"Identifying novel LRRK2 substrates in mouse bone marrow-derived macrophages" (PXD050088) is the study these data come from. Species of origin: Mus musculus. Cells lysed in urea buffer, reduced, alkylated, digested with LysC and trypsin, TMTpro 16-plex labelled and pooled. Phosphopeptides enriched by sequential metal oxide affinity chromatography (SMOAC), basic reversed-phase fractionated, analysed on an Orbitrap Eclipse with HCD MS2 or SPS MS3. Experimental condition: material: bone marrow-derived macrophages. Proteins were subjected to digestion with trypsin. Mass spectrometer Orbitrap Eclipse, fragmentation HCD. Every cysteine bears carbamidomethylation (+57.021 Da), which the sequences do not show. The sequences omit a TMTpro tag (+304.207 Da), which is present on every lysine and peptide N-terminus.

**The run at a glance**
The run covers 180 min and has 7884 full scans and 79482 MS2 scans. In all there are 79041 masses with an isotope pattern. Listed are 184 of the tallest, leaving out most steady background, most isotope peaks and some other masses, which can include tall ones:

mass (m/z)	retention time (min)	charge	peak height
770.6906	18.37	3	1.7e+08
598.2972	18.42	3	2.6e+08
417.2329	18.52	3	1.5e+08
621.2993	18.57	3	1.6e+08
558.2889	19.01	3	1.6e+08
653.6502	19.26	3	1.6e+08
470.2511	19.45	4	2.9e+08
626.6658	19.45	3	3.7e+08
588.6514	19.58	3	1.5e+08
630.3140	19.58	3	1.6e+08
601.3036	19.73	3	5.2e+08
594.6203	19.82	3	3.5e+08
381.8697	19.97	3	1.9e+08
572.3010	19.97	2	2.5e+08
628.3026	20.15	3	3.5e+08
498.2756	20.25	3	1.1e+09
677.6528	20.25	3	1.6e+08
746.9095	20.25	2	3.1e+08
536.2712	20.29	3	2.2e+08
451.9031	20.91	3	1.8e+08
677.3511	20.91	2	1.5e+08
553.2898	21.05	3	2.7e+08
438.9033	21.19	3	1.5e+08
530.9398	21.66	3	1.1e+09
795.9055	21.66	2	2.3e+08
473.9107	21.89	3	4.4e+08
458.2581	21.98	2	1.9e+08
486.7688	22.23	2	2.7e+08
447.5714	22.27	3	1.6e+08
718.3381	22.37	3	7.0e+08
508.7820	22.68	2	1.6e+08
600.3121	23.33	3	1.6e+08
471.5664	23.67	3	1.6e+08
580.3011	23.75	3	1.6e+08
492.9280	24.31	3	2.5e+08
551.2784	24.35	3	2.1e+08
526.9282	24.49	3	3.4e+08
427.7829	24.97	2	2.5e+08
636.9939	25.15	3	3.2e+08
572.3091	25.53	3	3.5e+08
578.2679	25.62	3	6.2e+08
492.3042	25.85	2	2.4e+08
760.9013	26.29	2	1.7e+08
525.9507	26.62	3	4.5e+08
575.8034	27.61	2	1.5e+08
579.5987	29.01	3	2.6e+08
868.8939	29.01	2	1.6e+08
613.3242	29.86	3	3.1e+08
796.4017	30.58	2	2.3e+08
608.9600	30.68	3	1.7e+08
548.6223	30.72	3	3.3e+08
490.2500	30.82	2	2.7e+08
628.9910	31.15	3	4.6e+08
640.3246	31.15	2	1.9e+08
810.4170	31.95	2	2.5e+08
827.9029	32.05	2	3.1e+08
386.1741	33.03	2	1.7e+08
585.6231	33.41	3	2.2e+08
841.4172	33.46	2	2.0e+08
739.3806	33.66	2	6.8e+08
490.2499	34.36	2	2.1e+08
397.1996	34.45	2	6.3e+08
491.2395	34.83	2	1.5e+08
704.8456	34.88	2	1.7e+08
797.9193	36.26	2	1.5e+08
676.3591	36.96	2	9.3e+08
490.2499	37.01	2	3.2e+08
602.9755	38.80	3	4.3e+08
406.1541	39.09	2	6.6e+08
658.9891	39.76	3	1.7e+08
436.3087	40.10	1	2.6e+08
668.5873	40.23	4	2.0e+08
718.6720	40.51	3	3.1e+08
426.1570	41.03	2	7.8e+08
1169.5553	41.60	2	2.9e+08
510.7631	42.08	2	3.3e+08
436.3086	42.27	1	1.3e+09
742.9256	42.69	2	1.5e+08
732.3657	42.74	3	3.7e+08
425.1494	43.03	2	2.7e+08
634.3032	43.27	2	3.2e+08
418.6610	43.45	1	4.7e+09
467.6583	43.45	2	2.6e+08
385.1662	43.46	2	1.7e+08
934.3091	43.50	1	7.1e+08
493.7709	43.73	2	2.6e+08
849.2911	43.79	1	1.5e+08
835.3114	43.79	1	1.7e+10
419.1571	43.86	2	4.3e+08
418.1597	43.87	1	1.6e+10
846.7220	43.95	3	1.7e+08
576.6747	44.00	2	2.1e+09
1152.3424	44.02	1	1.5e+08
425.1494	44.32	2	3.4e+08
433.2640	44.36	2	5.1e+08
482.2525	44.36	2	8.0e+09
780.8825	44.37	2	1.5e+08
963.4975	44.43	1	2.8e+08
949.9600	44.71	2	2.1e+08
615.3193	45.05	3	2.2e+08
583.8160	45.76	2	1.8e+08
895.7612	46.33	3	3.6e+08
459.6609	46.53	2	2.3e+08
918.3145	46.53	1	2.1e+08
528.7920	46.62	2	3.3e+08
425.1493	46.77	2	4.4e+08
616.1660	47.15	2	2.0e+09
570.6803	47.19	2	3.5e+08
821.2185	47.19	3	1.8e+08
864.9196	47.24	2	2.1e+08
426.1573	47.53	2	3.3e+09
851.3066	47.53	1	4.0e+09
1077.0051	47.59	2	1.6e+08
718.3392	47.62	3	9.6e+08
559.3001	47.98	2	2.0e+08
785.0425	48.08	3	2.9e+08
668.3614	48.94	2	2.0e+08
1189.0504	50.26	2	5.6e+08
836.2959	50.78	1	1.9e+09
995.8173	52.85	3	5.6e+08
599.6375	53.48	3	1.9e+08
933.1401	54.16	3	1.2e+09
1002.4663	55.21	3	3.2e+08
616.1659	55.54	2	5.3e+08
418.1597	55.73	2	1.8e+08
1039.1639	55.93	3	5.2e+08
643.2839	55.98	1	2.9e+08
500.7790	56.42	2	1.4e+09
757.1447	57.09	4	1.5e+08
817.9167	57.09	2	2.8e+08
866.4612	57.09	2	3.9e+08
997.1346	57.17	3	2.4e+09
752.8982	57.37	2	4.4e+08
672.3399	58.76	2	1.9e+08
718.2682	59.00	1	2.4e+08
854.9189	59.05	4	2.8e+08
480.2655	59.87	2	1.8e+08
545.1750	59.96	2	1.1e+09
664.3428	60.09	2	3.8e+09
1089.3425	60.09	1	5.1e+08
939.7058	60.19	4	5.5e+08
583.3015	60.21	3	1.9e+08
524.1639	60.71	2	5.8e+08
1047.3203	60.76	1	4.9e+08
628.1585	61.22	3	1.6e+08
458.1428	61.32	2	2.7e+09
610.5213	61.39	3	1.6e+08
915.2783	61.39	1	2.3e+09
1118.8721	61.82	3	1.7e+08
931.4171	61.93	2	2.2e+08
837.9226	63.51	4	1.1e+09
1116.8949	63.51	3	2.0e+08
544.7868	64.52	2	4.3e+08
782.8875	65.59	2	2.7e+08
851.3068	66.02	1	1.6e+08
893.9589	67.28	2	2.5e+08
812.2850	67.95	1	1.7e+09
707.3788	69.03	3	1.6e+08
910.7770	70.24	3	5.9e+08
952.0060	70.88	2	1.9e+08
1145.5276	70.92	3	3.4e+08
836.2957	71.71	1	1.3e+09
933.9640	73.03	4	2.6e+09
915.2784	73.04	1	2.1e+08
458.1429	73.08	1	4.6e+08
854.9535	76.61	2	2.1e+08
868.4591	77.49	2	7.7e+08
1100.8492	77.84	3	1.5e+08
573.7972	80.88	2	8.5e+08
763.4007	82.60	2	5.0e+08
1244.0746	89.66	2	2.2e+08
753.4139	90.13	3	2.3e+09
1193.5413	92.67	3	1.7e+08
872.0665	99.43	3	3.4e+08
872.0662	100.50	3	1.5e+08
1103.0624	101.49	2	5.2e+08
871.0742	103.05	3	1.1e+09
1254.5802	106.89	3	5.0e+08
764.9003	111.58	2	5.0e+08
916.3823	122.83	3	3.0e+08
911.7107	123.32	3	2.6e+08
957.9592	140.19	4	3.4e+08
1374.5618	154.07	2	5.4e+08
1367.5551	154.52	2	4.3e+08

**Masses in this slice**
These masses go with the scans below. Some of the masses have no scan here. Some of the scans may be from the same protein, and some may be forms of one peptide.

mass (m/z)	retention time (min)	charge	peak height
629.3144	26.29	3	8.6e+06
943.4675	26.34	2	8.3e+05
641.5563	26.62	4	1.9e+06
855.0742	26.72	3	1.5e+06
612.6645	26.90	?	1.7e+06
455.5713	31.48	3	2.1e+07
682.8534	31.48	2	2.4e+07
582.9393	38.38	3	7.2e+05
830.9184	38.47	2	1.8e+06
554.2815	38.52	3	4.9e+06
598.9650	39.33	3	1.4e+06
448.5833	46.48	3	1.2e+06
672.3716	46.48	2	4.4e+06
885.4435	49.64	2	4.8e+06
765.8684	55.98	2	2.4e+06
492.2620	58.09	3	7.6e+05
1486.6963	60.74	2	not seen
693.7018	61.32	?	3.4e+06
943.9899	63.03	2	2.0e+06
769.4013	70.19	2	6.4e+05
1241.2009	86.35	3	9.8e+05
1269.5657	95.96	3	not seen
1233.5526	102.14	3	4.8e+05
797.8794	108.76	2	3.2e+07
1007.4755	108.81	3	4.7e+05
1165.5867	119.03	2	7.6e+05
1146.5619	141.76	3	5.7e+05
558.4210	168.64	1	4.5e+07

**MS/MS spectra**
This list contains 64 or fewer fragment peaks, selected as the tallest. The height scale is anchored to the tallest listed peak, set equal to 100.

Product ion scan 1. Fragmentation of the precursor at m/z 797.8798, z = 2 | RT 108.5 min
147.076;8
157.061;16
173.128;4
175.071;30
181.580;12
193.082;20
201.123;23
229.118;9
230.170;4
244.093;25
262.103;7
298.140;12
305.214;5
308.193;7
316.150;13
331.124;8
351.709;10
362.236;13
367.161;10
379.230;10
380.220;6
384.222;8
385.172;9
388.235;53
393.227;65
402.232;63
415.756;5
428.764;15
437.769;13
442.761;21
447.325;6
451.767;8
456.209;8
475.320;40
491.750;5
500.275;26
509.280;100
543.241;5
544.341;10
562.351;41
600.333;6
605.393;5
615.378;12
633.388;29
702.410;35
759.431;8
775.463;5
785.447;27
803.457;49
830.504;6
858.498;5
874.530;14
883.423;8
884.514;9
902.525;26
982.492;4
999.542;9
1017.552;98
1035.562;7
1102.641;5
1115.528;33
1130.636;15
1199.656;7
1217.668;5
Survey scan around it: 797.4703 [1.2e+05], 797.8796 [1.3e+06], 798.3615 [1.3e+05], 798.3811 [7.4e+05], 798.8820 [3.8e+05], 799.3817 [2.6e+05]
Ions assigned:
m/z 193.082: y2 +SS
m/z 362.236: b1 +G
m/z 475.320: b2 +L
m/z 562.351: b3 +S
m/z 633.388: b4 +A
m/z 1115.528: b8
m/z 175.071: y2-H2O
m/z 262.103: y3-H2O
m/z 544.341: b3-H2O
m/z 615.378: b4-H2O
m/z 702.410: b5-H3PO4
m/z 803.457: b6-H3PO4
m/z 883.423: b6-H2O
m/z 902.525: b7-H3PO4
m/z 982.492: b7-H2O
m/z 1017.552: b8-H3PO4
m/z 1130.636: b9-H3PO4
m/z 1217.668: b10-H3PO4
m/z 447.325: a2
m/z 605.393: a4
m/z 173.128: internal LS-CO
m/z 201.123: internal LS
m/z 229.118: internal DL
m/z 298.140: internal TVD-H2O
m/z 316.150: internal TVD
m/z 305.214: intact tag
Proposed sequence: GLSAS[+79.9663]TVDLSSSS
Assignment confidence: secure, 98%
Runners-up: none
Source protein: Kinesin light chain 4 (Klc4, Q9DBS5)

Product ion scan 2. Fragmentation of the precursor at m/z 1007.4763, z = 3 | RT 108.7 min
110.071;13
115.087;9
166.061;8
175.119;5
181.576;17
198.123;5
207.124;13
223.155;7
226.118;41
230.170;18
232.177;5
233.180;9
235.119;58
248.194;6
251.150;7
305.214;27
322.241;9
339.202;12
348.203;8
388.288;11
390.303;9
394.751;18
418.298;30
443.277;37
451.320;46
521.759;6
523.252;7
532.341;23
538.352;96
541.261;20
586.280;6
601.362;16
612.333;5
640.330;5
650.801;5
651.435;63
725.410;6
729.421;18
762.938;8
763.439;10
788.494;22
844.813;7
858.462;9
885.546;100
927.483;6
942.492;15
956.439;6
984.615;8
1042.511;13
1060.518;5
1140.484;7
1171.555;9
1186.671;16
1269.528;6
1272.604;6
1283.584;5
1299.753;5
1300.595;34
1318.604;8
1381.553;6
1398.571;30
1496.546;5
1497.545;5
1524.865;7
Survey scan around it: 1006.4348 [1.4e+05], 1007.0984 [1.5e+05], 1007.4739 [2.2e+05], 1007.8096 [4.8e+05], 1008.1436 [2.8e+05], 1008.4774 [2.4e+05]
Ions assigned:
m/z 451.320: y1 +K
m/z 538.352: y2 +S
m/z 651.435: y3 +I
m/z 788.494: y4 +H
m/z 394.751: y4++
m/z 885.546: y5 +P
m/z 443.277: y5++
m/z 984.615: y6 +V
m/z 1186.671: y8 +SD
m/z 1299.753: y9 +I
m/z 1524.865: y11 +PQ
m/z 762.938: y11++
m/z 418.298: b1 +L
m/z 532.341: b2 +N
m/z 956.439: b5 +S[+79.9663]QE
m/z 1496.546: b9
m/z 601.362: b3-H3PO4
m/z 729.421: b4-H3PO4
m/z 858.462: b5-H3PO4
m/z 1140.484: b7-H3PO4
m/z 1269.528: b8-H3PO4
m/z 1398.571: b9-H3PO4
m/z 390.303: a1
m/z 198.123: internal PQ-CO
m/z 207.124: internal PH-CO
m/z 223.155: internal HI-CO
m/z 226.118: internal PQ
m/z 235.119: internal PH
m/z 251.150: internal HI
m/z 339.202: internal PQI
m/z 348.203: internal PHI
m/z 541.261: internal PQISD
m/z 640.330: internal PQISDV
m/z 110.071: immonium H
m/z 305.214: intact tag
m/z 763.439: y11++ 13C
m/z 1497.545: b9 13C
Proposed sequence: LNS[+79.9663]QES[+79.9663]DEEPQISDVPHISK
Assignment confidence: secure, 99%
Runners-up: none
Source protein: Microtubule-actin cross-linking factor 1, isoforms 1/2/3/4 (Macf1, Q9QXZ0)

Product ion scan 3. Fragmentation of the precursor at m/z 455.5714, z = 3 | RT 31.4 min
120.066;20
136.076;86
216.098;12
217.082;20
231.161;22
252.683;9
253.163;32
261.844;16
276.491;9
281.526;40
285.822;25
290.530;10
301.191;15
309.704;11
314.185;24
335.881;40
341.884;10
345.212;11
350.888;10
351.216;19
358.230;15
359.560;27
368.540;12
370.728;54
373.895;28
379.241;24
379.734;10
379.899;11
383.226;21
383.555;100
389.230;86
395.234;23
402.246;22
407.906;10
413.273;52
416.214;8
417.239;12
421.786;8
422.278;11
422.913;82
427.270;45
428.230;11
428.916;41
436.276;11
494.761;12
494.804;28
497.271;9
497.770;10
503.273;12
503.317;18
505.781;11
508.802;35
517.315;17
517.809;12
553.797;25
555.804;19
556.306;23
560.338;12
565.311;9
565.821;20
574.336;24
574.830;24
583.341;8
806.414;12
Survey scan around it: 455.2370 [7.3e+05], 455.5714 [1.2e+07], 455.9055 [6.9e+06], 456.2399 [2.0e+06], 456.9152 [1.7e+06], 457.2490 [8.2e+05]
Ions assigned:
m/z 120.066: y1 +T
m/z 231.161: b1++ +R
m/z 428.230: b4++ +AS[+79.9663]R
m/z 216.098: y2-H2O
m/z 217.082: y2-NH3
m/z 806.414: y7-H3PO4
m/z 301.191: b3-H3PO4++
m/z 379.241: b4-H3PO4++
m/z 517.315: b6-H3PO4++
m/z 574.336: b7-H3PO4++
m/z 422.913: p-H3PO4+++
m/z 136.076: immonium Y
Proposed sequence: RAS[+79.9663]RIYNT
Assignment confidence: secure, 99%
Runners-up: none
Source protein: Regulator of G-protein signaling 10 (Rgs10, Q9CQE5)

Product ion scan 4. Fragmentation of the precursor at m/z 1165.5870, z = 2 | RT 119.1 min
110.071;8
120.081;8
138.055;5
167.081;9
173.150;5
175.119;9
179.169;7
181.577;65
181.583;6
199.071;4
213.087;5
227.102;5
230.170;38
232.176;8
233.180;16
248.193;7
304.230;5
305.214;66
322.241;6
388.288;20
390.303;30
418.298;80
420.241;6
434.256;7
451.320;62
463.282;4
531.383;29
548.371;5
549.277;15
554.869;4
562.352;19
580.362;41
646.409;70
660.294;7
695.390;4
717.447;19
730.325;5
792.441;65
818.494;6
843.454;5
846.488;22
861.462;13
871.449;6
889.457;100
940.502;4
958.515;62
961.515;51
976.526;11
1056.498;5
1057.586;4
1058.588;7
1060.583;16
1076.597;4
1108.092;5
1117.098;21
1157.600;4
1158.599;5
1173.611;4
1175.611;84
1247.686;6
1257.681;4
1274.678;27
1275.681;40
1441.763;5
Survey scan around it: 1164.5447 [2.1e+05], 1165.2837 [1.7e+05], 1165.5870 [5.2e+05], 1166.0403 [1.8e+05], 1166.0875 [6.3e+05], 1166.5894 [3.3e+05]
Ions assigned:
m/z 451.320: y1 +K
m/z 580.362: y2 +E
m/z 695.390: y3 +D
m/z 792.441: y4 +P
m/z 1056.498: y6 +PS[+79.9663]
m/z 418.298: b1 +L
m/z 531.383: b2 +L
m/z 646.409: b3 +D
m/z 717.447: b4 +A
m/z 846.488: b5 +E
m/z 961.515: b6 +D
m/z 1060.583: b7 +V
m/z 1175.611: b8 +D
m/z 1274.678: b9 +V
m/z 562.352: y2-H2O
m/z 861.462: y5-H3PO4
m/z 958.515: y6-H3PO4
m/z 1057.586: y7-H3PO4
m/z 1157.600: b8-H2O
m/z 390.303: a1
m/z 818.494: a5
m/z 213.087: internal PD
m/z 305.214: intact tag
m/z 1158.599: b8-H2O 13C
m/z 1275.681: b9 13C
Proposed sequence: LLDAEDVDVPS[+79.9663]PDEK
Assignment confidence: secure, 99%
Runners-up: none
Source protein: Microtubule-actin cross-linking factor 1, isoforms 1/2/3/4 (Macf1, Q9QXZ0)

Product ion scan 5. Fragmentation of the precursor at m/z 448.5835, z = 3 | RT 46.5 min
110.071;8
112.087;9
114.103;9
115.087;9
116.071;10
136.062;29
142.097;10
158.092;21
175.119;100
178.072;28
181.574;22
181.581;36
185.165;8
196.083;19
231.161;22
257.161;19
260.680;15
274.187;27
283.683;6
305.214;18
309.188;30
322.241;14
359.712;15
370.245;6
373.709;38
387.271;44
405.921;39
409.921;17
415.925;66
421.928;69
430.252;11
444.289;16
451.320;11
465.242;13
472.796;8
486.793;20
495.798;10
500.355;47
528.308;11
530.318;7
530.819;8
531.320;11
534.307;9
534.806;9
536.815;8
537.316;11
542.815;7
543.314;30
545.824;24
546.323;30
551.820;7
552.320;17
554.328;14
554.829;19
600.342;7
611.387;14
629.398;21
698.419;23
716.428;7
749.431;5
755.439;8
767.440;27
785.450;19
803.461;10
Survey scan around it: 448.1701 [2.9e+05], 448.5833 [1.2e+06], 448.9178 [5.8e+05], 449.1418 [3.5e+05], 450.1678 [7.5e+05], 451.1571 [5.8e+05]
Ions assigned:
m/z 175.119: y1 +R
m/z 274.187: y2 +V
m/z 387.271: y3 +L
m/z 500.355: y4 +L
m/z 629.398: y5 +E
m/z 231.161: b1++ +R
m/z 158.092: y1-NH3
m/z 257.161: y2-NH3
m/z 370.245: y3-NH3
m/z 611.387: y5-H2O
m/z 698.419: y6-H3PO4
m/z 785.450: y7-H3PO4
m/z 531.320: b2-NH3
m/z 309.188: b3-H3PO4++
m/z 373.709: b4-H3PO4++
m/z 430.252: b5-H3PO4++
m/z 486.793: b6-H3PO4++
m/z 415.925: p-H3PO4+++
m/z 112.087: immonium R-NH3
m/z 305.214: intact tag
Proposed sequence: RSS[+79.9663]ELLVR
Assignment confidence: favoured, 75%
Runners-up: RS[+79.9663]SELLVR [outside chance, 20%]
Source protein: Kinesin light chain 4 (Klc4, Q9DBS5)

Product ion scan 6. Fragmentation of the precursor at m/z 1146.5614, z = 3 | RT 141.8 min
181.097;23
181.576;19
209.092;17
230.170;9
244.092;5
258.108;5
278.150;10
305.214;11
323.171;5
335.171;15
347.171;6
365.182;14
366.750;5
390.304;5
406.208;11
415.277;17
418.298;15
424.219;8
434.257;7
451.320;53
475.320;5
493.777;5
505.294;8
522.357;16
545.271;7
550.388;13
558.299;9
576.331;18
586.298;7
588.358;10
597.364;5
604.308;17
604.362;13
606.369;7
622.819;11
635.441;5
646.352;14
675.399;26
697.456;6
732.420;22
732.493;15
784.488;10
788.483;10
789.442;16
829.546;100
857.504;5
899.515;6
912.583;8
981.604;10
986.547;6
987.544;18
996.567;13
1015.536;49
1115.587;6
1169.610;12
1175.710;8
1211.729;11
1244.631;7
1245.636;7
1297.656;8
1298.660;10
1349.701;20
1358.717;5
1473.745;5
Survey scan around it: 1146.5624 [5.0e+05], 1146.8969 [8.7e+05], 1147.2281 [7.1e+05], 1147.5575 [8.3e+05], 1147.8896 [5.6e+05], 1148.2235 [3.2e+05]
Ions assigned:
m/z 451.320: y1 +K
m/z 550.388: y2 +V
m/z 697.456: y3 +F
m/z 784.488: y4 +S
m/z 899.515: y5 +D
m/z 996.567: y6 +P
m/z 1297.656: y9 +GDE
m/z 434.257: b1 +E
m/z 505.294: b2 +A
m/z 576.331: b3 +A
m/z 675.399: b4 +V
m/z 788.483: b5 +L
m/z 857.504: b6-H3PO4
m/z 986.547: b7-H3PO4
m/z 1115.587: b8-H3PO4
m/z 1244.631: b9-H3PO4
m/z 305.214: intact tag
m/z 1245.636: b9-H3PO4 13C
m/z 1298.660: y9 13C
Proposed sequence: EAAVLS[+79.9663]EEELDQEVTIGDEPDSFVK
Assignment confidence: secure, 99%
Runners-up: none
Source protein: a variant or close relative of Microtubule-actin cross-linking factor 1, isoforms 1/2/3/4 (Macf1, Q9QXZ0)

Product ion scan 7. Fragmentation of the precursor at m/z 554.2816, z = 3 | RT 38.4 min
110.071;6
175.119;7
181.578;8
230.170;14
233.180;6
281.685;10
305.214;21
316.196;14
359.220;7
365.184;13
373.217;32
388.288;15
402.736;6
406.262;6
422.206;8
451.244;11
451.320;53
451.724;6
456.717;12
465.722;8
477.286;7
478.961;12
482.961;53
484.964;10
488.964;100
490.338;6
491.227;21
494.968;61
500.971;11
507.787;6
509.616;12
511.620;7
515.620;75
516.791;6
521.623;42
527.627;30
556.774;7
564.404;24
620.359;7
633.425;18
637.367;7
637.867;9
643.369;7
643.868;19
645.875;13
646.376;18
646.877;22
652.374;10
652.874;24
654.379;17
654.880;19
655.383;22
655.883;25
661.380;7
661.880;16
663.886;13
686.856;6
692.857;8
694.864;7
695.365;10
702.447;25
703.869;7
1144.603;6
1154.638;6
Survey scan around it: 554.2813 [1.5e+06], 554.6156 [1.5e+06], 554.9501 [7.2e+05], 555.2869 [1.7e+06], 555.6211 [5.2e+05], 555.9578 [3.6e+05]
Ions assigned:
m/z 451.320: y1 +K
m/z 564.404: y2 +L
m/z 406.262: b1 +T
m/z 281.685: b2++ +R
m/z 365.184: b3++ +S[+79.9663]
m/z 422.206: b4++ +N
m/z 465.722: b5++ +S
m/z 633.425: y3-H3PO4
m/z 316.196: b3-H3PO4++
m/z 373.217: b4-H3PO4++
m/z 456.717: b5-H2O++
m/z 556.774: b7-H3PO4++
m/z 521.623: p-H3PO4+++
m/z 305.214: intact tag
Proposed sequence: TRS[+79.9663]NSS[+79.9663]LK
Assignment confidence: favoured, 65%
Runners-up: TRS[+79.9663]NS[+79.9663]SLK [outside chance, 30%]
Source protein: Protein furry homolog (Fry, E9Q8I9)

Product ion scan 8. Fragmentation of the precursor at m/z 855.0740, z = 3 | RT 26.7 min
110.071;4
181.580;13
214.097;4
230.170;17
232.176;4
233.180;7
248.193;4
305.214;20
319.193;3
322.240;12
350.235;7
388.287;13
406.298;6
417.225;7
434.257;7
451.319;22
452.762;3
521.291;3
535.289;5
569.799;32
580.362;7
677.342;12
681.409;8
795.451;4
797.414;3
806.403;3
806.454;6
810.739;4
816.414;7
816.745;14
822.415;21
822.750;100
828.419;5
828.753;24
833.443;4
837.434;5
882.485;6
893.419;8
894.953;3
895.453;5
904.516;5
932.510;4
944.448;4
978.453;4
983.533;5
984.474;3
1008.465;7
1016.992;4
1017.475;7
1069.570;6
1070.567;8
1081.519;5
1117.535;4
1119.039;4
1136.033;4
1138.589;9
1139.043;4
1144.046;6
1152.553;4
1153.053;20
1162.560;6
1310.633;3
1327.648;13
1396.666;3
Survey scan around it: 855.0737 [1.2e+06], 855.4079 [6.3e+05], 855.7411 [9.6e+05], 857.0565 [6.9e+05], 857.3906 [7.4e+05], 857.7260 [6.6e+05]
Ions assigned:
m/z 451.319: y1 +K
m/z 580.362: y2 +E
m/z 681.409: y3 +T
m/z 795.451: y4 +N
m/z 882.485: y5 +S
m/z 983.533: y6 +T
m/z 1070.567: y7 +S
m/z 1327.648: y9 +PC
m/z 434.257: b1 +E
m/z 677.342: b3 +QD
m/z 833.443: b4 +R
m/z 417.225: b4++
m/z 932.510: b5 +V
m/z 1069.570: b6 +H
m/z 535.289: b6++
m/z 1396.666: y10-H3PO4
m/z 894.953: y13-H3PO4++
m/z 816.414: b4-NH3
m/z 1138.589: b7-H3PO4
m/z 569.799: b7-H3PO4++
m/z 904.516: a5
m/z 822.415: p-H3PO4+++
m/z 110.071: immonium H
m/z 305.214: intact tag
m/z 895.453: y13-H3PO4++ 13C
Proposed sequence: EQDRVHS[+79.9663]PCSTSNTEK
Assignment confidence: secure, 99%
Runners-up: none
Source protein: RNA-binding region-containing protein 3 (Rnpc3, Q3UZ01)

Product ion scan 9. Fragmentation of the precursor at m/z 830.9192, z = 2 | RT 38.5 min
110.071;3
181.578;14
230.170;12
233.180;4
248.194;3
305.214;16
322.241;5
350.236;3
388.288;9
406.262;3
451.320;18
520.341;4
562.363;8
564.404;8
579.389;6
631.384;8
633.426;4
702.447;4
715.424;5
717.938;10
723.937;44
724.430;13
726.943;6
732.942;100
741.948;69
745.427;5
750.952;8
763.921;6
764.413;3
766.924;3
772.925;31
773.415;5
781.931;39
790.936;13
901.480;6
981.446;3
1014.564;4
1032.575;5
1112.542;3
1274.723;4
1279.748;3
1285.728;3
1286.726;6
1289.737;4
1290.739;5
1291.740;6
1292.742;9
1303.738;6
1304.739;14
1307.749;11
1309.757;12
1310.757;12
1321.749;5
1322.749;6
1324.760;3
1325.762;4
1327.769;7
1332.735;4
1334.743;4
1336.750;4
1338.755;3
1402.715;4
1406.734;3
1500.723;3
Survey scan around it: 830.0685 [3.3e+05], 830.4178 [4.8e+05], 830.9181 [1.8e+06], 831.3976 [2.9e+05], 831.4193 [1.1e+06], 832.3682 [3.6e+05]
Ions assigned:
m/z 451.320: y1 +K
m/z 564.404: y2 +L
m/z 406.262: b1 +T
m/z 562.363: b2 +R
m/z 633.426: y3-H3PO4
m/z 631.384: b3-H3PO4
m/z 745.427: b4-H3PO4
m/z 1112.542: b7-H3PO4
m/z 781.931: p-H3PO4++
m/z 305.214: intact tag
Proposed sequence: TRS[+79.9663]NSS[+79.9663]LK
Assignment confidence: uncertain, 60%
Runners-up: TRS[+79.9663]NS[+79.9663]SLK [outside chance, 15%]; TRSNS[+79.9663]S[+79.9663]LK [outside chance, 10%]
Source protein: Protein furry homolog (Fry, E9Q8I9)

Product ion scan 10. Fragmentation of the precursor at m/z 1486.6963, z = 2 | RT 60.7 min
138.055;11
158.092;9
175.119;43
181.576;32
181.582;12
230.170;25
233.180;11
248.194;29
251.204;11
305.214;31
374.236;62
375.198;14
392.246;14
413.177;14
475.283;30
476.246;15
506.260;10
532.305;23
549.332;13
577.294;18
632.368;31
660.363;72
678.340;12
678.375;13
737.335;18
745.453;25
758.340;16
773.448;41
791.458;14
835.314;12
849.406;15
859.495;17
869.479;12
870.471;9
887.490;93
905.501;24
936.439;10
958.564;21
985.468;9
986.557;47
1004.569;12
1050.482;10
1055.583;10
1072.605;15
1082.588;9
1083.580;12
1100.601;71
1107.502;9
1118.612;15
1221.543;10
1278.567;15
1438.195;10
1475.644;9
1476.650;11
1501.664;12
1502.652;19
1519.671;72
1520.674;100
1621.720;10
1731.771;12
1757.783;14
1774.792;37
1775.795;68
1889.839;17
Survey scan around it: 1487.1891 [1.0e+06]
Ions assigned:
m/z 175.119: y1 +R
m/z 375.198: y3 +AE
m/z 476.246: y4 +T
m/z 577.294: y5 +T
m/z 678.340: y6 +T
m/z 849.406: y8 +GN
m/z 936.439: y9 +S
m/z 1050.482: y11 +GG
m/z 1107.502: y12 +G
m/z 1221.543: y14 +GG
m/z 1278.567: y15 +G
m/z 1519.671: y18 +PGS
m/z 1774.792: y21 +PGT
m/z 392.246: b1 +S
m/z 758.340: b4 +T[+79.9663]GQ
m/z 985.468: b6 +LN
m/z 158.092: y1-NH3
m/z 1501.664: y18-H2O
m/z 1502.652: y18-NH3
m/z 1757.783: y21-NH3
m/z 475.283: b2-H3PO4
m/z 532.305: b3-H3PO4
m/z 660.363: b4-H3PO4
m/z 773.448: b5-H3PO4
m/z 887.490: b6-H3PO4
m/z 986.557: b7-H3PO4
m/z 1100.601: b8-H3PO4
m/z 413.177: internal PGSGGG
m/z 305.214: intact tag
m/z 1520.674: y18 13C
m/z 1775.795: y21 13C
Proposed sequence: ST[+79.9663]GQLNVNPGTPGSGGGGGGSGNTTTAER
Assignment confidence: uncertain, 50%
Runners-up: S[+79.9663]TGQLNVNPGTPGSGGGGGGSGNTTTAER [uncertain, 40%]
Source protein: Protein furry homolog (Fry, E9Q8I9)

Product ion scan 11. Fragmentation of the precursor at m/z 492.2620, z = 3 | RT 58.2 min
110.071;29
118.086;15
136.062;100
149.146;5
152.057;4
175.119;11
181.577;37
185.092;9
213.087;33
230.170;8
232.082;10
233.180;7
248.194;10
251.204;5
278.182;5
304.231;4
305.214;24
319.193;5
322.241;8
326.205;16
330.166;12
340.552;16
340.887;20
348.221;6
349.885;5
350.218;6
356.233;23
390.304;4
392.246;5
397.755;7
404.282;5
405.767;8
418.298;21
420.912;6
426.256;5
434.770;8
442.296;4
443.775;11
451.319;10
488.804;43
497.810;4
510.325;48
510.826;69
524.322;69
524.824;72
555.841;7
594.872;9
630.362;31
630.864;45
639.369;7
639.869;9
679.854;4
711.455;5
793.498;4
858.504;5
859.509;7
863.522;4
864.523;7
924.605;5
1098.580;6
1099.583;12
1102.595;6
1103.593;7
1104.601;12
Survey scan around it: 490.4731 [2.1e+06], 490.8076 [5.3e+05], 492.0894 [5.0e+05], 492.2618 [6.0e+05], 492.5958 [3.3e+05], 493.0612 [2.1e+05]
Ions assigned:
m/z 118.086: y1 +V
m/z 330.166: y3 +PD
m/z 418.298: b1 +L
m/z 278.182: b2++ +H
m/z 711.455: b3 +R
m/z 356.233: b3++
m/z 405.767: b4++ +V
m/z 793.498: b4-NH3
m/z 488.804: b6-H3PO4++
m/z 524.322: b7-H3PO4++
m/z 630.362: b9-H3PO4++
m/z 390.304: a1
m/z 110.071: immonium H
m/z 305.214: intact tag
m/z 524.824: b7-H3PO4++ 13C
m/z 630.864: b9-H3PO4++ 13C
Proposed sequence: LHRVPS[+79.9663]APDV
Assignment confidence: secure, 99%
Runners-up: none
Source protein: Inhibitor of nuclear factor kappa-B kinase subunit epsilon (Ikbke, Q9R0T8)

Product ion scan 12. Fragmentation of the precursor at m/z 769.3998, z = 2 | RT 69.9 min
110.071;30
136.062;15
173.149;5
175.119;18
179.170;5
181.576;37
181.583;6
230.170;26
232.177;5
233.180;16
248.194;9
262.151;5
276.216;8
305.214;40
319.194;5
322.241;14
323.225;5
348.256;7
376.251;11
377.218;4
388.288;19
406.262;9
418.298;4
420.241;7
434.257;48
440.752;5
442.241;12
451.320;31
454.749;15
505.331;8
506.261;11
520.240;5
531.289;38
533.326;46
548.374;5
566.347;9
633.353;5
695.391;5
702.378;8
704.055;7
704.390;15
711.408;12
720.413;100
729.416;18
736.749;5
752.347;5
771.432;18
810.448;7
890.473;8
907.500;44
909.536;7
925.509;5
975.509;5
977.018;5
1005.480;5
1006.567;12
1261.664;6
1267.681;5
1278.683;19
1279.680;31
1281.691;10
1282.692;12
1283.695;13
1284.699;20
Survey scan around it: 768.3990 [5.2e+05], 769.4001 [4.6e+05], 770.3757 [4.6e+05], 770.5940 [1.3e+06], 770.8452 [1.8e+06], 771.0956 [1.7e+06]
Ions assigned:
m/z 175.119: y1 +R
m/z 262.151: y2 +S
m/z 531.289: y5 +PTA
m/z 1005.480: y9
m/z 434.257: b1 +E
m/z 533.326: b2 +V
m/z 810.448: y8-H3PO4
m/z 907.500: y9-H3PO4
m/z 1006.567: y10-H3PO4
m/z 909.536: b6-H3PO4
m/z 406.262: a1
m/z 505.331: a2
m/z 720.413: p-H3PO4++
m/z 305.214: intact tag
Proposed sequence: EVPPLS[+79.9663]PTASR
Assignment confidence: secure, 99%
Runners-up: none
Source protein: Zinc finger protein 777 (Zfp777, B9EKF4)

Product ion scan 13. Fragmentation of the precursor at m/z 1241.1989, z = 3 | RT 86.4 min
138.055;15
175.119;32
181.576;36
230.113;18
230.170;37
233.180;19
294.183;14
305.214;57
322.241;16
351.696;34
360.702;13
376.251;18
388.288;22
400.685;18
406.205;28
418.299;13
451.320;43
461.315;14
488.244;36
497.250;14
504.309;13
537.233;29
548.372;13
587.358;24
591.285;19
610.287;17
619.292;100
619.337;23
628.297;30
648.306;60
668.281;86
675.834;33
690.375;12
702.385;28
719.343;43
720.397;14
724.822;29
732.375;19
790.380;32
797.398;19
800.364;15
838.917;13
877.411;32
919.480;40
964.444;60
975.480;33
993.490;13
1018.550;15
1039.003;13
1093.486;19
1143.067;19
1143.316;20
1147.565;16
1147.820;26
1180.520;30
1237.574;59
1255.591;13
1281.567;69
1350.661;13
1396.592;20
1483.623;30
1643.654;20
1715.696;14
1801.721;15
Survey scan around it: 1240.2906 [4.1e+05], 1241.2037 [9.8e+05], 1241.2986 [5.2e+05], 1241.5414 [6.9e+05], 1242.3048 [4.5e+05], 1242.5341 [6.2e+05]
Ions assigned:
m/z 175.119: y1 +R
m/z 406.205: y4 +GSS
m/z 591.285: y6 +GQ
m/z 648.306: y7 +G
m/z 719.343: y8 +A
m/z 790.380: y9 +A
m/z 877.411: y10 +S
m/z 964.444: y11 +S
m/z 1093.486: y12 +E
m/z 1180.520: y13 +S
m/z 1281.567: y14 +T
m/z 1396.592: y15 +D
m/z 1483.623: y16 +S
m/z 1643.654: y17 +C
m/z 1801.721: y19 +SA
m/z 461.315: b1 +R
m/z 800.364: b4 +GS[+79.9663]D
m/z 400.685: b4++
m/z 537.233: b7++ +ASD
m/z 668.281: b9++ +FD
m/z 724.822: b10++ +L
m/z 587.358: b3-H3PO4
m/z 294.183: b3-H3PO4++
m/z 702.385: b4-H3PO4
m/z 351.696: b4-H3PO4++
m/z 975.480: b7-H3PO4
m/z 488.244: b7-H3PO4++
m/z 1237.574: b9-H3PO4
m/z 619.292: b9-H3PO4++
m/z 1350.661: b10-H3PO4
m/z 675.834: b10-H3PO4++
m/z 732.375: b11-H3PO4++
m/z 230.113: internal TQ
m/z 305.214: intact tag
Proposed sequence: RGS[+79.9663]DASDFDLLETQSACSDTSESSAAGGQGSSR with an M+1 precursor
Assignment confidence: secure, 98%
Runners-up: none
Source protein: Microtubule-actin cross-linking factor 1, isoforms 1/2/3/4 (Macf1, Q9QXZ0)

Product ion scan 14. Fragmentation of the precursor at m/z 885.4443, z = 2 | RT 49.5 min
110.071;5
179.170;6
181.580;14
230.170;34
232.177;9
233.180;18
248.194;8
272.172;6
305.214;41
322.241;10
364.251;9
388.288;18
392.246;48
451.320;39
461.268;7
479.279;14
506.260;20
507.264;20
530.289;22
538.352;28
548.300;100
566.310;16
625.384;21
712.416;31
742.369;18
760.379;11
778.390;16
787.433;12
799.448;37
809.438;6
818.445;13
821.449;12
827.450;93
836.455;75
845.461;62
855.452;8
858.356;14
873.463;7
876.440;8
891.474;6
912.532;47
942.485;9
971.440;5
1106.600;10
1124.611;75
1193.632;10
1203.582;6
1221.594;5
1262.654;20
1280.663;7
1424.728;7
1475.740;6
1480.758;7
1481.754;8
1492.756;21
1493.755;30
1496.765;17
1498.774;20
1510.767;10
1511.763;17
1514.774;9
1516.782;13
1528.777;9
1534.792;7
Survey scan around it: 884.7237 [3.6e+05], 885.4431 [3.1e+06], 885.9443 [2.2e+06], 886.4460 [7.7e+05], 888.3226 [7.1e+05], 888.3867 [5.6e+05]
Ions assigned:
m/z 451.320: y1 +K
m/z 538.352: y2 +S
m/z 625.384: y3 +S
m/z 712.416: y4 +S
m/z 799.448: y5 +S
m/z 912.532: y6 +L
m/z 1124.611: y8 +PD
m/z 392.246: b1 +S
m/z 479.279: b2 +S
m/z 858.356: b5 +S[+79.9663]PD
m/z 971.440: b6 +L
m/z 1106.600: y8-H2O
m/z 1193.632: y9-H3PO4
m/z 1280.663: y10-H3PO4
m/z 461.268: b2-H2O
m/z 548.300: b3-H3PO4
m/z 760.379: b5-H3PO4
m/z 873.463: b6-H3PO4
m/z 1221.594: b10-H3PO4
m/z 364.251: a1
m/z 836.455: p-H3PO4++
m/z 876.440: p-H2O++
m/z 305.214: intact tag
Proposed sequence: SSS[+79.9663]PDLSSSSK
Assignment confidence: secure, 99%
Runners-up: none
Source protein: Protein furry homolog (Fry, E9Q8I9)

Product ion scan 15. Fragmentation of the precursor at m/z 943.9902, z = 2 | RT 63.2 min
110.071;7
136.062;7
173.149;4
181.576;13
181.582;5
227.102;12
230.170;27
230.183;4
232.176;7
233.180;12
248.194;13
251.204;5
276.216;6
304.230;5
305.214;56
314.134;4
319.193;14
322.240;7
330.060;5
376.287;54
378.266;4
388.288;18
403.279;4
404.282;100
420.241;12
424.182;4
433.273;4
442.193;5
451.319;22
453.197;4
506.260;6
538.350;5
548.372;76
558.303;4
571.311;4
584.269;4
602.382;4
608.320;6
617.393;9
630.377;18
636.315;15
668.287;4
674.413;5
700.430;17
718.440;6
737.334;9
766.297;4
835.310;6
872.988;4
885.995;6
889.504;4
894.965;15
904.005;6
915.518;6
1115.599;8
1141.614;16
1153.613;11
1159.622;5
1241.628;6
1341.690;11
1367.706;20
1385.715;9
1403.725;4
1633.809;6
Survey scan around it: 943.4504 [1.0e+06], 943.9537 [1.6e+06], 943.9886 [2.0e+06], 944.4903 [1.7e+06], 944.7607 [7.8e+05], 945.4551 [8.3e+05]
Ions assigned:
m/z 451.319: y1 +K
m/z 548.372: y2 +P
m/z 404.282: b1 +V
m/z 630.377: b3 +PE
m/z 617.393: y3-H3PO4
m/z 718.440: y4-H3PO4
m/z 1159.622: y8-H3PO4
m/z 1385.715: y10-H3PO4
m/z 1241.628: b9-H3PO4
m/z 376.287: a1
m/z 602.382: a3
m/z 314.134: internal PES
m/z 442.193: internal PESQ
m/z 453.197: internal PEPE
m/z 668.287: internal PEPESQ
m/z 305.214: intact tag
Proposed sequence: VPEPESQTS[+79.9663]PK
Assignment confidence: probable, 95%
Runners-up: none
Source protein: PAN2-PAN3 deadenylation complex catalytic subunit Pan2 (Pan2, Q8BGF7)

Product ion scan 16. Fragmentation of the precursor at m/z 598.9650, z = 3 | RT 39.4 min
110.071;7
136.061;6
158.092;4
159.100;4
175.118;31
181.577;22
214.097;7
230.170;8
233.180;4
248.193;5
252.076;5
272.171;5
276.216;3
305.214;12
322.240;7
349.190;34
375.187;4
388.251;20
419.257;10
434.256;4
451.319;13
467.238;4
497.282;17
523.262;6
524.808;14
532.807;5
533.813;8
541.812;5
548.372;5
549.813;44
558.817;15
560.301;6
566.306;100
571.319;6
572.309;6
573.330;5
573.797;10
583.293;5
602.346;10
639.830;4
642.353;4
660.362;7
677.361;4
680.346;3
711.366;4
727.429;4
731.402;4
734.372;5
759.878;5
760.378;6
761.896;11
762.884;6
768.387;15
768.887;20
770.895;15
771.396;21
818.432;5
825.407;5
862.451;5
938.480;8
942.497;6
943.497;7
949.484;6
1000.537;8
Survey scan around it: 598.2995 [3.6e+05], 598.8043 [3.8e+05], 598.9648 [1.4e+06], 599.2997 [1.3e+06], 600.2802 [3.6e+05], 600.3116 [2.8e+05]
Ions assigned:
m/z 175.118: y1 +R
m/z 349.190: y6++
m/z 419.257: b2 +GG
m/z 573.330: b4 +PG
m/z 660.362: b5 +S
m/z 731.402: b6 +A
m/z 818.432: b7 +S
m/z 158.092: y1-NH3
m/z 583.293: y5-NH3
m/z 680.346: y6-NH3
m/z 639.830: y13-H3PO4++
m/z 642.353: b5-H2O
m/z 1000.537: b9-H3PO4
m/z 761.896: b14-H3PO4++
m/z 566.306: p-H3PO4+++
m/z 523.262: internal PPRGD
m/z 305.214: intact tag
Proposed sequence: GGPGSASLS[+79.9663]PPRGDR
Assignment confidence: secure, 98%
Runners-up: none
Source protein: RNA-binding region-containing protein 3 (Rnpc3, Q3UZ01)

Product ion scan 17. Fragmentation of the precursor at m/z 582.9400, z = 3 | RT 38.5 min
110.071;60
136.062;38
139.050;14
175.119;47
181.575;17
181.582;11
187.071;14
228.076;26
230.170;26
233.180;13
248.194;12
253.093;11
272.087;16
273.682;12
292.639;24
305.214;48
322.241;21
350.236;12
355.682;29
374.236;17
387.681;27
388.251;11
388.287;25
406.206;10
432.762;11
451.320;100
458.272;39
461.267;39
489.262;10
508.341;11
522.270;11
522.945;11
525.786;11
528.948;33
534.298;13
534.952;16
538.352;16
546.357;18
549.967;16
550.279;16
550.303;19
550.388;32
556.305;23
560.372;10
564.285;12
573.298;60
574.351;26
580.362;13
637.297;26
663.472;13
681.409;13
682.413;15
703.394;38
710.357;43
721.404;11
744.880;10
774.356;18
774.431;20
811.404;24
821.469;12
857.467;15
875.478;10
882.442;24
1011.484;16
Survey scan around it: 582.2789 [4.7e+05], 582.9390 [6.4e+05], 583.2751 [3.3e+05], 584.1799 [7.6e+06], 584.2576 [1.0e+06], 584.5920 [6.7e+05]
Ions assigned:
m/z 175.119: y1 +R
m/z 522.270: y4 +M[+15.9949]VT
m/z 637.297: y5 +D
m/z 774.356: y6 +H
m/z 387.681: y6++
m/z 458.272: y4-CH4SO
m/z 573.298: y5-CH4SO
m/z 710.357: y6-CH4SO
m/z 355.682: y6-CH4SO++
m/z 811.404: y7-CH4SO
m/z 882.442: y8-CH4SO
m/z 1011.484: y9-CH4SO
m/z 461.267: b2-H3PO4
m/z 574.351: b3-H3PO4
m/z 703.394: b4-H3PO4
m/z 774.431: b5-H3PO4
m/z 875.478: b6-H3PO4
m/z 564.285: b8-H3PO4++
m/z 550.279: p-H3PO4+++
m/z 110.071: immonium H
m/z 305.214: intact tag
Proposed sequence: S[+79.9663]SLEATHDM[+15.9949]VTR
Assignment confidence: favoured, 70%
Runners-up: SS[+79.9663]LEATHDM[+15.9949]VTR [outside chance, 25%]
Source protein: Microtubule-actin cross-linking factor 1, isoforms 1/2/3/4 (Macf1, Q9QXZ0)

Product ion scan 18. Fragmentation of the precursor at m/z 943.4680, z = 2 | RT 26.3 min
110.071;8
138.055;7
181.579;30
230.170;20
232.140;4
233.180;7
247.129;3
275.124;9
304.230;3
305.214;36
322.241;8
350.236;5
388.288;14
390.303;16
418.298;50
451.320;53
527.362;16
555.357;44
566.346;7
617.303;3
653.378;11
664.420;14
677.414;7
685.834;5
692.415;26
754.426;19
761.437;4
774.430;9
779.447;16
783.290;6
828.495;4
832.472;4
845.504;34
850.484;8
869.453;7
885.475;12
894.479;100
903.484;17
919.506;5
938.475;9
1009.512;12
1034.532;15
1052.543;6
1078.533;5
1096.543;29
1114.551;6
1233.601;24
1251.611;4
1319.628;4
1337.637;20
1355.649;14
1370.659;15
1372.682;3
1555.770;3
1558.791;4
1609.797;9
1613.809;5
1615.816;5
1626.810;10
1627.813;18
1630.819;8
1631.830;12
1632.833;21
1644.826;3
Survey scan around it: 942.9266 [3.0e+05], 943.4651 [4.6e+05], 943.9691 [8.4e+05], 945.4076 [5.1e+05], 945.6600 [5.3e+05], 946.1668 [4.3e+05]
Ions assigned:
m/z 451.320: y1 +K
m/z 566.346: y2 +D
m/z 653.378: y3 +S
m/z 754.426: y4 +T
m/z 869.453: y5 +D
m/z 418.298: b1 +L
m/z 555.357: b2 +H
m/z 692.415: b3 +H
m/z 779.447: b4 +S
m/z 850.484: b5 +A
m/z 938.475: y6-H3PO4
m/z 1009.512: y7-H3PO4
m/z 1096.543: y8-H3PO4
m/z 1233.601: y9-H3PO4
m/z 617.303: y9-H3PO4++
m/z 1370.659: y10-H3PO4
m/z 685.834: y10-H3PO4++
m/z 761.437: b4-H2O
m/z 832.472: b5-H2O
m/z 919.506: b6-H3PO4
m/z 1034.532: b7-H3PO4
m/z 1337.637: b10-H3PO4
m/z 390.303: a1
m/z 527.362: a2
m/z 664.420: a3
m/z 894.479: p-H3PO4++
m/z 247.129: internal HH-CO
m/z 275.124: internal HH
m/z 110.071: immonium H
m/z 305.214: intact tag
Proposed sequence: LHHSAS[+79.9663]DTSDK
Assignment confidence: secure, 99%
Runners-up: none
Source protein: Rho GTPase-activating protein 15 (Arhgap15, Q811M1)

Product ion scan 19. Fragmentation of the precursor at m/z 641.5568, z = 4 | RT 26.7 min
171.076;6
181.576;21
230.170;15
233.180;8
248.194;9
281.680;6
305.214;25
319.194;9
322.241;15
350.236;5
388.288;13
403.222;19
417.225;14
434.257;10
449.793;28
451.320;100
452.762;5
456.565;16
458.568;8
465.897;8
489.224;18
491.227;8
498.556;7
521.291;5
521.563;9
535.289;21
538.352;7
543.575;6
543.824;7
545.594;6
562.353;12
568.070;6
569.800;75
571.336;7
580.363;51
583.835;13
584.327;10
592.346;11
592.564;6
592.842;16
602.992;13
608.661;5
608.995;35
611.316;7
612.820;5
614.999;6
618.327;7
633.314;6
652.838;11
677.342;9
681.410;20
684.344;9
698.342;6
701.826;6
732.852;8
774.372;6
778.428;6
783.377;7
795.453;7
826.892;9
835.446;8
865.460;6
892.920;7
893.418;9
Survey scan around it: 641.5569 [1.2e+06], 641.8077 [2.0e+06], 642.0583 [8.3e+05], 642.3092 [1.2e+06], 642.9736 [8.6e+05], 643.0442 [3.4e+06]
Same neutral mass as scan 8, in a different charge state and at about the same time. Recurring here: that scan's b1, b3, b4++, b6++, y1, y2, y3 and y4.
Ions assigned:
m/z 451.320: y1 +K
m/z 580.363: y2 +E
m/z 681.410: y3 +T
m/z 795.453: y4 +N
m/z 434.257: b1 +E
m/z 677.342: b3 +QD
m/z 417.225: b4++ +R
m/z 535.289: b6++ +VH
m/z 498.556: b9+++ +S[+79.9663]PC
m/z 562.353: y2-H2O
m/z 281.680: y2-H2O++
m/z 778.428: y4-NH3
m/z 865.460: y5-NH3
m/z 569.800: b7-H3PO4++
m/z 618.327: b8-H3PO4++
m/z 698.342: b9-H3PO4++
m/z 892.920: b13-H3PO4++
m/z 305.214: intact tag
m/z 893.418: b13-H3PO4++ 13C
Proposed sequence: EQDRVHS[+79.9663]PCSTSNTEK
Assignment confidence: secure, 99%
Runners-up: none
Source protein: RNA-binding region-containing protein 3 (Rnpc3, Q3UZ01)

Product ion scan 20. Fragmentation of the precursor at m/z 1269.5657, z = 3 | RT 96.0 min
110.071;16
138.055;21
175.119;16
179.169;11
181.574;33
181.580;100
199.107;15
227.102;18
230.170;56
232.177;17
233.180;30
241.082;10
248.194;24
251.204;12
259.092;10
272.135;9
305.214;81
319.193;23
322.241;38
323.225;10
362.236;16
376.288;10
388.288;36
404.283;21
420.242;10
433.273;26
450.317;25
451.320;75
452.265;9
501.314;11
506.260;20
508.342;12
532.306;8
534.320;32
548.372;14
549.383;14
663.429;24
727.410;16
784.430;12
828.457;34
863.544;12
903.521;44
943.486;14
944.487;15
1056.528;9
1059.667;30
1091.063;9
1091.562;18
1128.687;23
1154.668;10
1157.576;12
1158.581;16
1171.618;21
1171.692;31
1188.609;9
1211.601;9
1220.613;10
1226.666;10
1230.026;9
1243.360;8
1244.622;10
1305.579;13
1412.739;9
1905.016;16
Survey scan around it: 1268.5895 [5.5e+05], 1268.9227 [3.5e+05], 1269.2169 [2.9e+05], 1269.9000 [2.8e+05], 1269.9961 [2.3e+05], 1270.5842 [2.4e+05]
Ions assigned: none
Proposed sequence: unassigned

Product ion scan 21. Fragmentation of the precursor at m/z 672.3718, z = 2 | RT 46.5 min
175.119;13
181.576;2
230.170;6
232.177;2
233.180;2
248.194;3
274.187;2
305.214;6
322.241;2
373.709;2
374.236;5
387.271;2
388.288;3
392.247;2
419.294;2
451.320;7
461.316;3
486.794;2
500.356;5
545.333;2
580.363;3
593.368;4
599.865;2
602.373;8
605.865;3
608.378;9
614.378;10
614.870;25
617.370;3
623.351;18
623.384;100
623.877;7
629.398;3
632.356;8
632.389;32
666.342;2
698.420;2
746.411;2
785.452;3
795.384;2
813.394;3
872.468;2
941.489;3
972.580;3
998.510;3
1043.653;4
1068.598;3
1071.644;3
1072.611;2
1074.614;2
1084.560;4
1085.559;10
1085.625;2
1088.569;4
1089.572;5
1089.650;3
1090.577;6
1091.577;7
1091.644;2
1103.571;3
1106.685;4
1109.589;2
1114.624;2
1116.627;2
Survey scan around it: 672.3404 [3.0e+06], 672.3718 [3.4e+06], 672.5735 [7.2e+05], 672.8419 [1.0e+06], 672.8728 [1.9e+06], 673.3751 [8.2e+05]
Ions assigned:
m/z 175.119: y1 +R
m/z 274.187: y2 +V
m/z 387.271: y3 +L
m/z 500.356: y4 +L
m/z 629.398: y5 +E
m/z 461.316: b1 +R
m/z 698.420: y6-H3PO4
m/z 785.452: y7-H3PO4
m/z 617.370: b3-H3PO4
m/z 746.411: b4-H3PO4
m/z 373.709: b4-H3PO4++
m/z 972.580: b6-H3PO4
m/z 486.794: b6-H3PO4++
m/z 1071.644: b7-H3PO4
m/z 623.384: p-H3PO4++
m/z 305.214: intact tag
Proposed sequence: RSS[+79.9663]ELLVR
Assignment confidence: favoured, 75%
Runners-up: RS[+79.9663]SELLVR [outside chance, 20%]
Source protein: Kinesin light chain 4 (Klc4, Q9DBS5)

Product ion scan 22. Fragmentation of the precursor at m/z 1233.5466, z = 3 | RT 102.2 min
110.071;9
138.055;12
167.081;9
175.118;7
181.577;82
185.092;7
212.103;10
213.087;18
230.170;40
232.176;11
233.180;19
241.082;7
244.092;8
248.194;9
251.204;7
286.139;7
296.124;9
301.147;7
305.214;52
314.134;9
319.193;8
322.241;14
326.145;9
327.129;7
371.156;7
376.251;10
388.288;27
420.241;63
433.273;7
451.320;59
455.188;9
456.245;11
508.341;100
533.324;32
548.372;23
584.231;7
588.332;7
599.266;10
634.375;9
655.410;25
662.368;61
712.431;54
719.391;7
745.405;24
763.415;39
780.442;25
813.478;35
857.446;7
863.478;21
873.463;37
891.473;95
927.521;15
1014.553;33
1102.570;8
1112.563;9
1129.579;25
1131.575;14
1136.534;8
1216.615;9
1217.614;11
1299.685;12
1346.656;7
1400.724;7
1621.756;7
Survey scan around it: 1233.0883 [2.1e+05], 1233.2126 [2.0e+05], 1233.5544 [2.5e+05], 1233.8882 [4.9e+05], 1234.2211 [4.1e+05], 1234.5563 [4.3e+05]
Ions assigned:
m/z 451.320: y1 +K
m/z 508.341: y2 +G
m/z 655.410: y3 +F
m/z 712.431: y4 +G
m/z 813.478: y5 +T
m/z 927.521: y6 +N
m/z 1014.553: y7 +S
m/z 1129.579: y8 +D
m/z 1299.685: y10 +GL
m/z 1400.724: y11 +T
m/z 420.241: b1 +D
m/z 533.324: b2 +L
m/z 662.368: b3 +E
m/z 763.415: b4 +T
m/z 891.473: b5 +Q
m/z 1102.570: b7 +PN
m/z 1216.615: b8 +N
m/z 1112.563: y8-NH3
m/z 745.405: b4-H2O
m/z 873.463: b5-H2O
m/z 634.375: a3
m/z 863.478: a5
m/z 185.092: internal PD-CO
m/z 212.103: internal PN
m/z 213.087: internal PD
m/z 244.092: internal NE
m/z 286.139: internal GLD
m/z 296.124: internal PDT-H2O
m/z 314.134: internal PDT
m/z 326.145: internal PNN
m/z 371.156: internal PDTG
m/z 455.188: internal PNNE
m/z 584.231: internal PNNEE
m/z 599.266: internal PDTGLD
m/z 305.214: intact tag
m/z 1217.614: b8 13C
Proposed sequence: DLETQPNNEEENSDS[+79.9663]PDTGLDSNTGFGK
Assignment confidence: favoured, 70%
Runners-up: DLETQPNNEEENS[+79.9663]DSPDTGLDSNTGFGK [outside chance, 15%]
Source protein: RNA-binding region-containing protein 3 (Rnpc3, Q3UZ01)

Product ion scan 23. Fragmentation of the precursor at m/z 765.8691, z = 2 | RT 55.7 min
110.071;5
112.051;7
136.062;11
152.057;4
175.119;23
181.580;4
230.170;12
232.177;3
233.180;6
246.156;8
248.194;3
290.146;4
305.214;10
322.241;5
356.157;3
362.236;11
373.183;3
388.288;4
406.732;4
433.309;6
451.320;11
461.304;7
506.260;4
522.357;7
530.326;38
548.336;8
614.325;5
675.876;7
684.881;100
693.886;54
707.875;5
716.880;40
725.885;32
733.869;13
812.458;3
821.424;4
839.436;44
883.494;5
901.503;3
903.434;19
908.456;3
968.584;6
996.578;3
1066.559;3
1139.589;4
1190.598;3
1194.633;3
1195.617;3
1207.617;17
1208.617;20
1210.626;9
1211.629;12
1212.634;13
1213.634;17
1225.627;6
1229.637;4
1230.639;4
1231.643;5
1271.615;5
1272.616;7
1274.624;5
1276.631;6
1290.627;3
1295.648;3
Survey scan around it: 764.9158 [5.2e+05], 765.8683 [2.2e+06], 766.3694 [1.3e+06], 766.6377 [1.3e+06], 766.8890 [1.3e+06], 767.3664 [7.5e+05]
Ions assigned:
m/z 175.119: y1 +R
m/z 290.146: y2 +D
m/z 903.434: y8
m/z 362.236: b1 +G
m/z 461.304: b2 +V
m/z 373.183: y3-CH4SO
m/z 614.325: y6-CH4SO
m/z 839.436: y8-CH4SO
m/z 530.326: b3-H3PO4
m/z 812.458: b6-H3PO4
m/z 883.494: b7-H3PO4
m/z 996.578: b8-H3PO4
m/z 433.309: a2
m/z 716.880: p-H3PO4++
m/z 733.869: p-CH4SO++
m/z 305.214: intact tag
Proposed sequence: GVS[+79.9663]PQGAIM[+15.9949]DR
Assignment confidence: secure, 99%
Runners-up: none
Source protein: Neutrophil cytosol factor 4 (Ncf4, P97369)

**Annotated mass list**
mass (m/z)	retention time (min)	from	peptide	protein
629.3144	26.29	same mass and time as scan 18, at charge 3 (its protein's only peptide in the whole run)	LHHSAS[+79.9663]DTSDK	Arhgap15 (rests on one peptide)
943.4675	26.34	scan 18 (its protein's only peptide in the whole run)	LHHSAS[+79.9663]DTSDK	Arhgap15 (rests on one peptide)
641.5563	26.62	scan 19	EQDRVHS[+79.9663]PCSTSNTEK	Rnpc3
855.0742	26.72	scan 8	EQDRVHS[+79.9663]PCSTSNTEK	Rnpc3
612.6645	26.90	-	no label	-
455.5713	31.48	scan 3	RAS[+79.9663]RIYNT	Rgs10
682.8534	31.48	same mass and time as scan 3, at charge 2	RAS[+79.9663]RIYNT	Rgs10
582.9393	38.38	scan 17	S[+79.9663]SLEATHDM[+15.9949]VTR (site uncertain)	Macf1
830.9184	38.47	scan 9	TRS[+79.9663]NSS[+79.9663]LK (site uncertain)	Fry
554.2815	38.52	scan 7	TRS[+79.9663]NSS[+79.9663]LK (site uncertain)	Fry
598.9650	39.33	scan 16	GGPGSASLS[+79.9663]PPRGDR	Rnpc3
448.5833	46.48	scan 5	RSS[+79.9663]ELLVR (site uncertain)	Klc4
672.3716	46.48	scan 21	RSS[+79.9663]ELLVR (site uncertain)	Klc4
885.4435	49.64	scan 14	SSS[+79.9663]PDLSSSSK	Fry
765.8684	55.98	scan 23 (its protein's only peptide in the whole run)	GVS[+79.9663]PQGAIM[+15.9949]DR	Ncf4 (rests on one peptide)
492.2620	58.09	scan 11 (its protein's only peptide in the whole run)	LHRVPS[+79.9663]APDV	Ikbke (rests on one peptide)
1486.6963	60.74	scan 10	ST[+79.9663]GQLNVNPGTPGSGGGGGGSGNTTTAER (site uncertain)	Fry
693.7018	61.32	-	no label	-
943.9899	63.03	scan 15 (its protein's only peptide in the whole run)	VPEPESQTS[+79.9663]PK	Pan2 (rests on one peptide)
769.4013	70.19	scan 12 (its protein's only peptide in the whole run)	EVPPLS[+79.9663]PTASR	Zfp777 (rests on one peptide)
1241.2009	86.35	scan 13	RGS[+79.9663]DASDFDLLETQSACSDTSESSAAGGQGSSR with an M+1 precursor	Macf1
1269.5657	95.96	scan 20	no label	-
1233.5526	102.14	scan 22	DLETQPNNEEENSDS[+79.9663]PDTGLDSNTGFGK (site uncertain)	Rnpc3
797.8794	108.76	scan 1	GLSAS[+79.9663]TVDLSSSS	Klc4
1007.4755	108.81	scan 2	LNS[+79.9663]QES[+79.9663]DEEPQISDVPHISK	Macf1
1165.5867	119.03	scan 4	LLDAEDVDVPS[+79.9663]PDEK	Macf1
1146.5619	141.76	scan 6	EAAVLS[+79.9663]EEELDQEVTIGDEPDSFVK	a variant or close relative of Macf1
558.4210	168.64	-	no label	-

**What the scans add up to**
- Scans 1, 5 and 21: 2 peptides of Kinesin light chain 4 (Klc4, Q9DBS5). These scans cover residues 564-571 and 607-619 of its 619 residues.
- Scans 2, 4, 6, 13 and 17: 5 peptides of Microtubule-actin cross-linking factor 1, isoforms 1/2/3/4 (Macf1, Q9QXZ0) or of its close relatives.
- Scans 7, 9, 10 and 14: 3 peptides of Protein furry homolog (Fry, E9Q8I9). These scans cover residues 1938-1948, 1955-1983 and 2026-2033 of its 3020 residues.
- Scans 8, 16, 19 and 22: 3 peptides of RNA-binding region-containing protein 3 (Rnpc3, Q3UZ01). These scans cover residues 13-27, 102-117 and 335-362 of its 514 residues.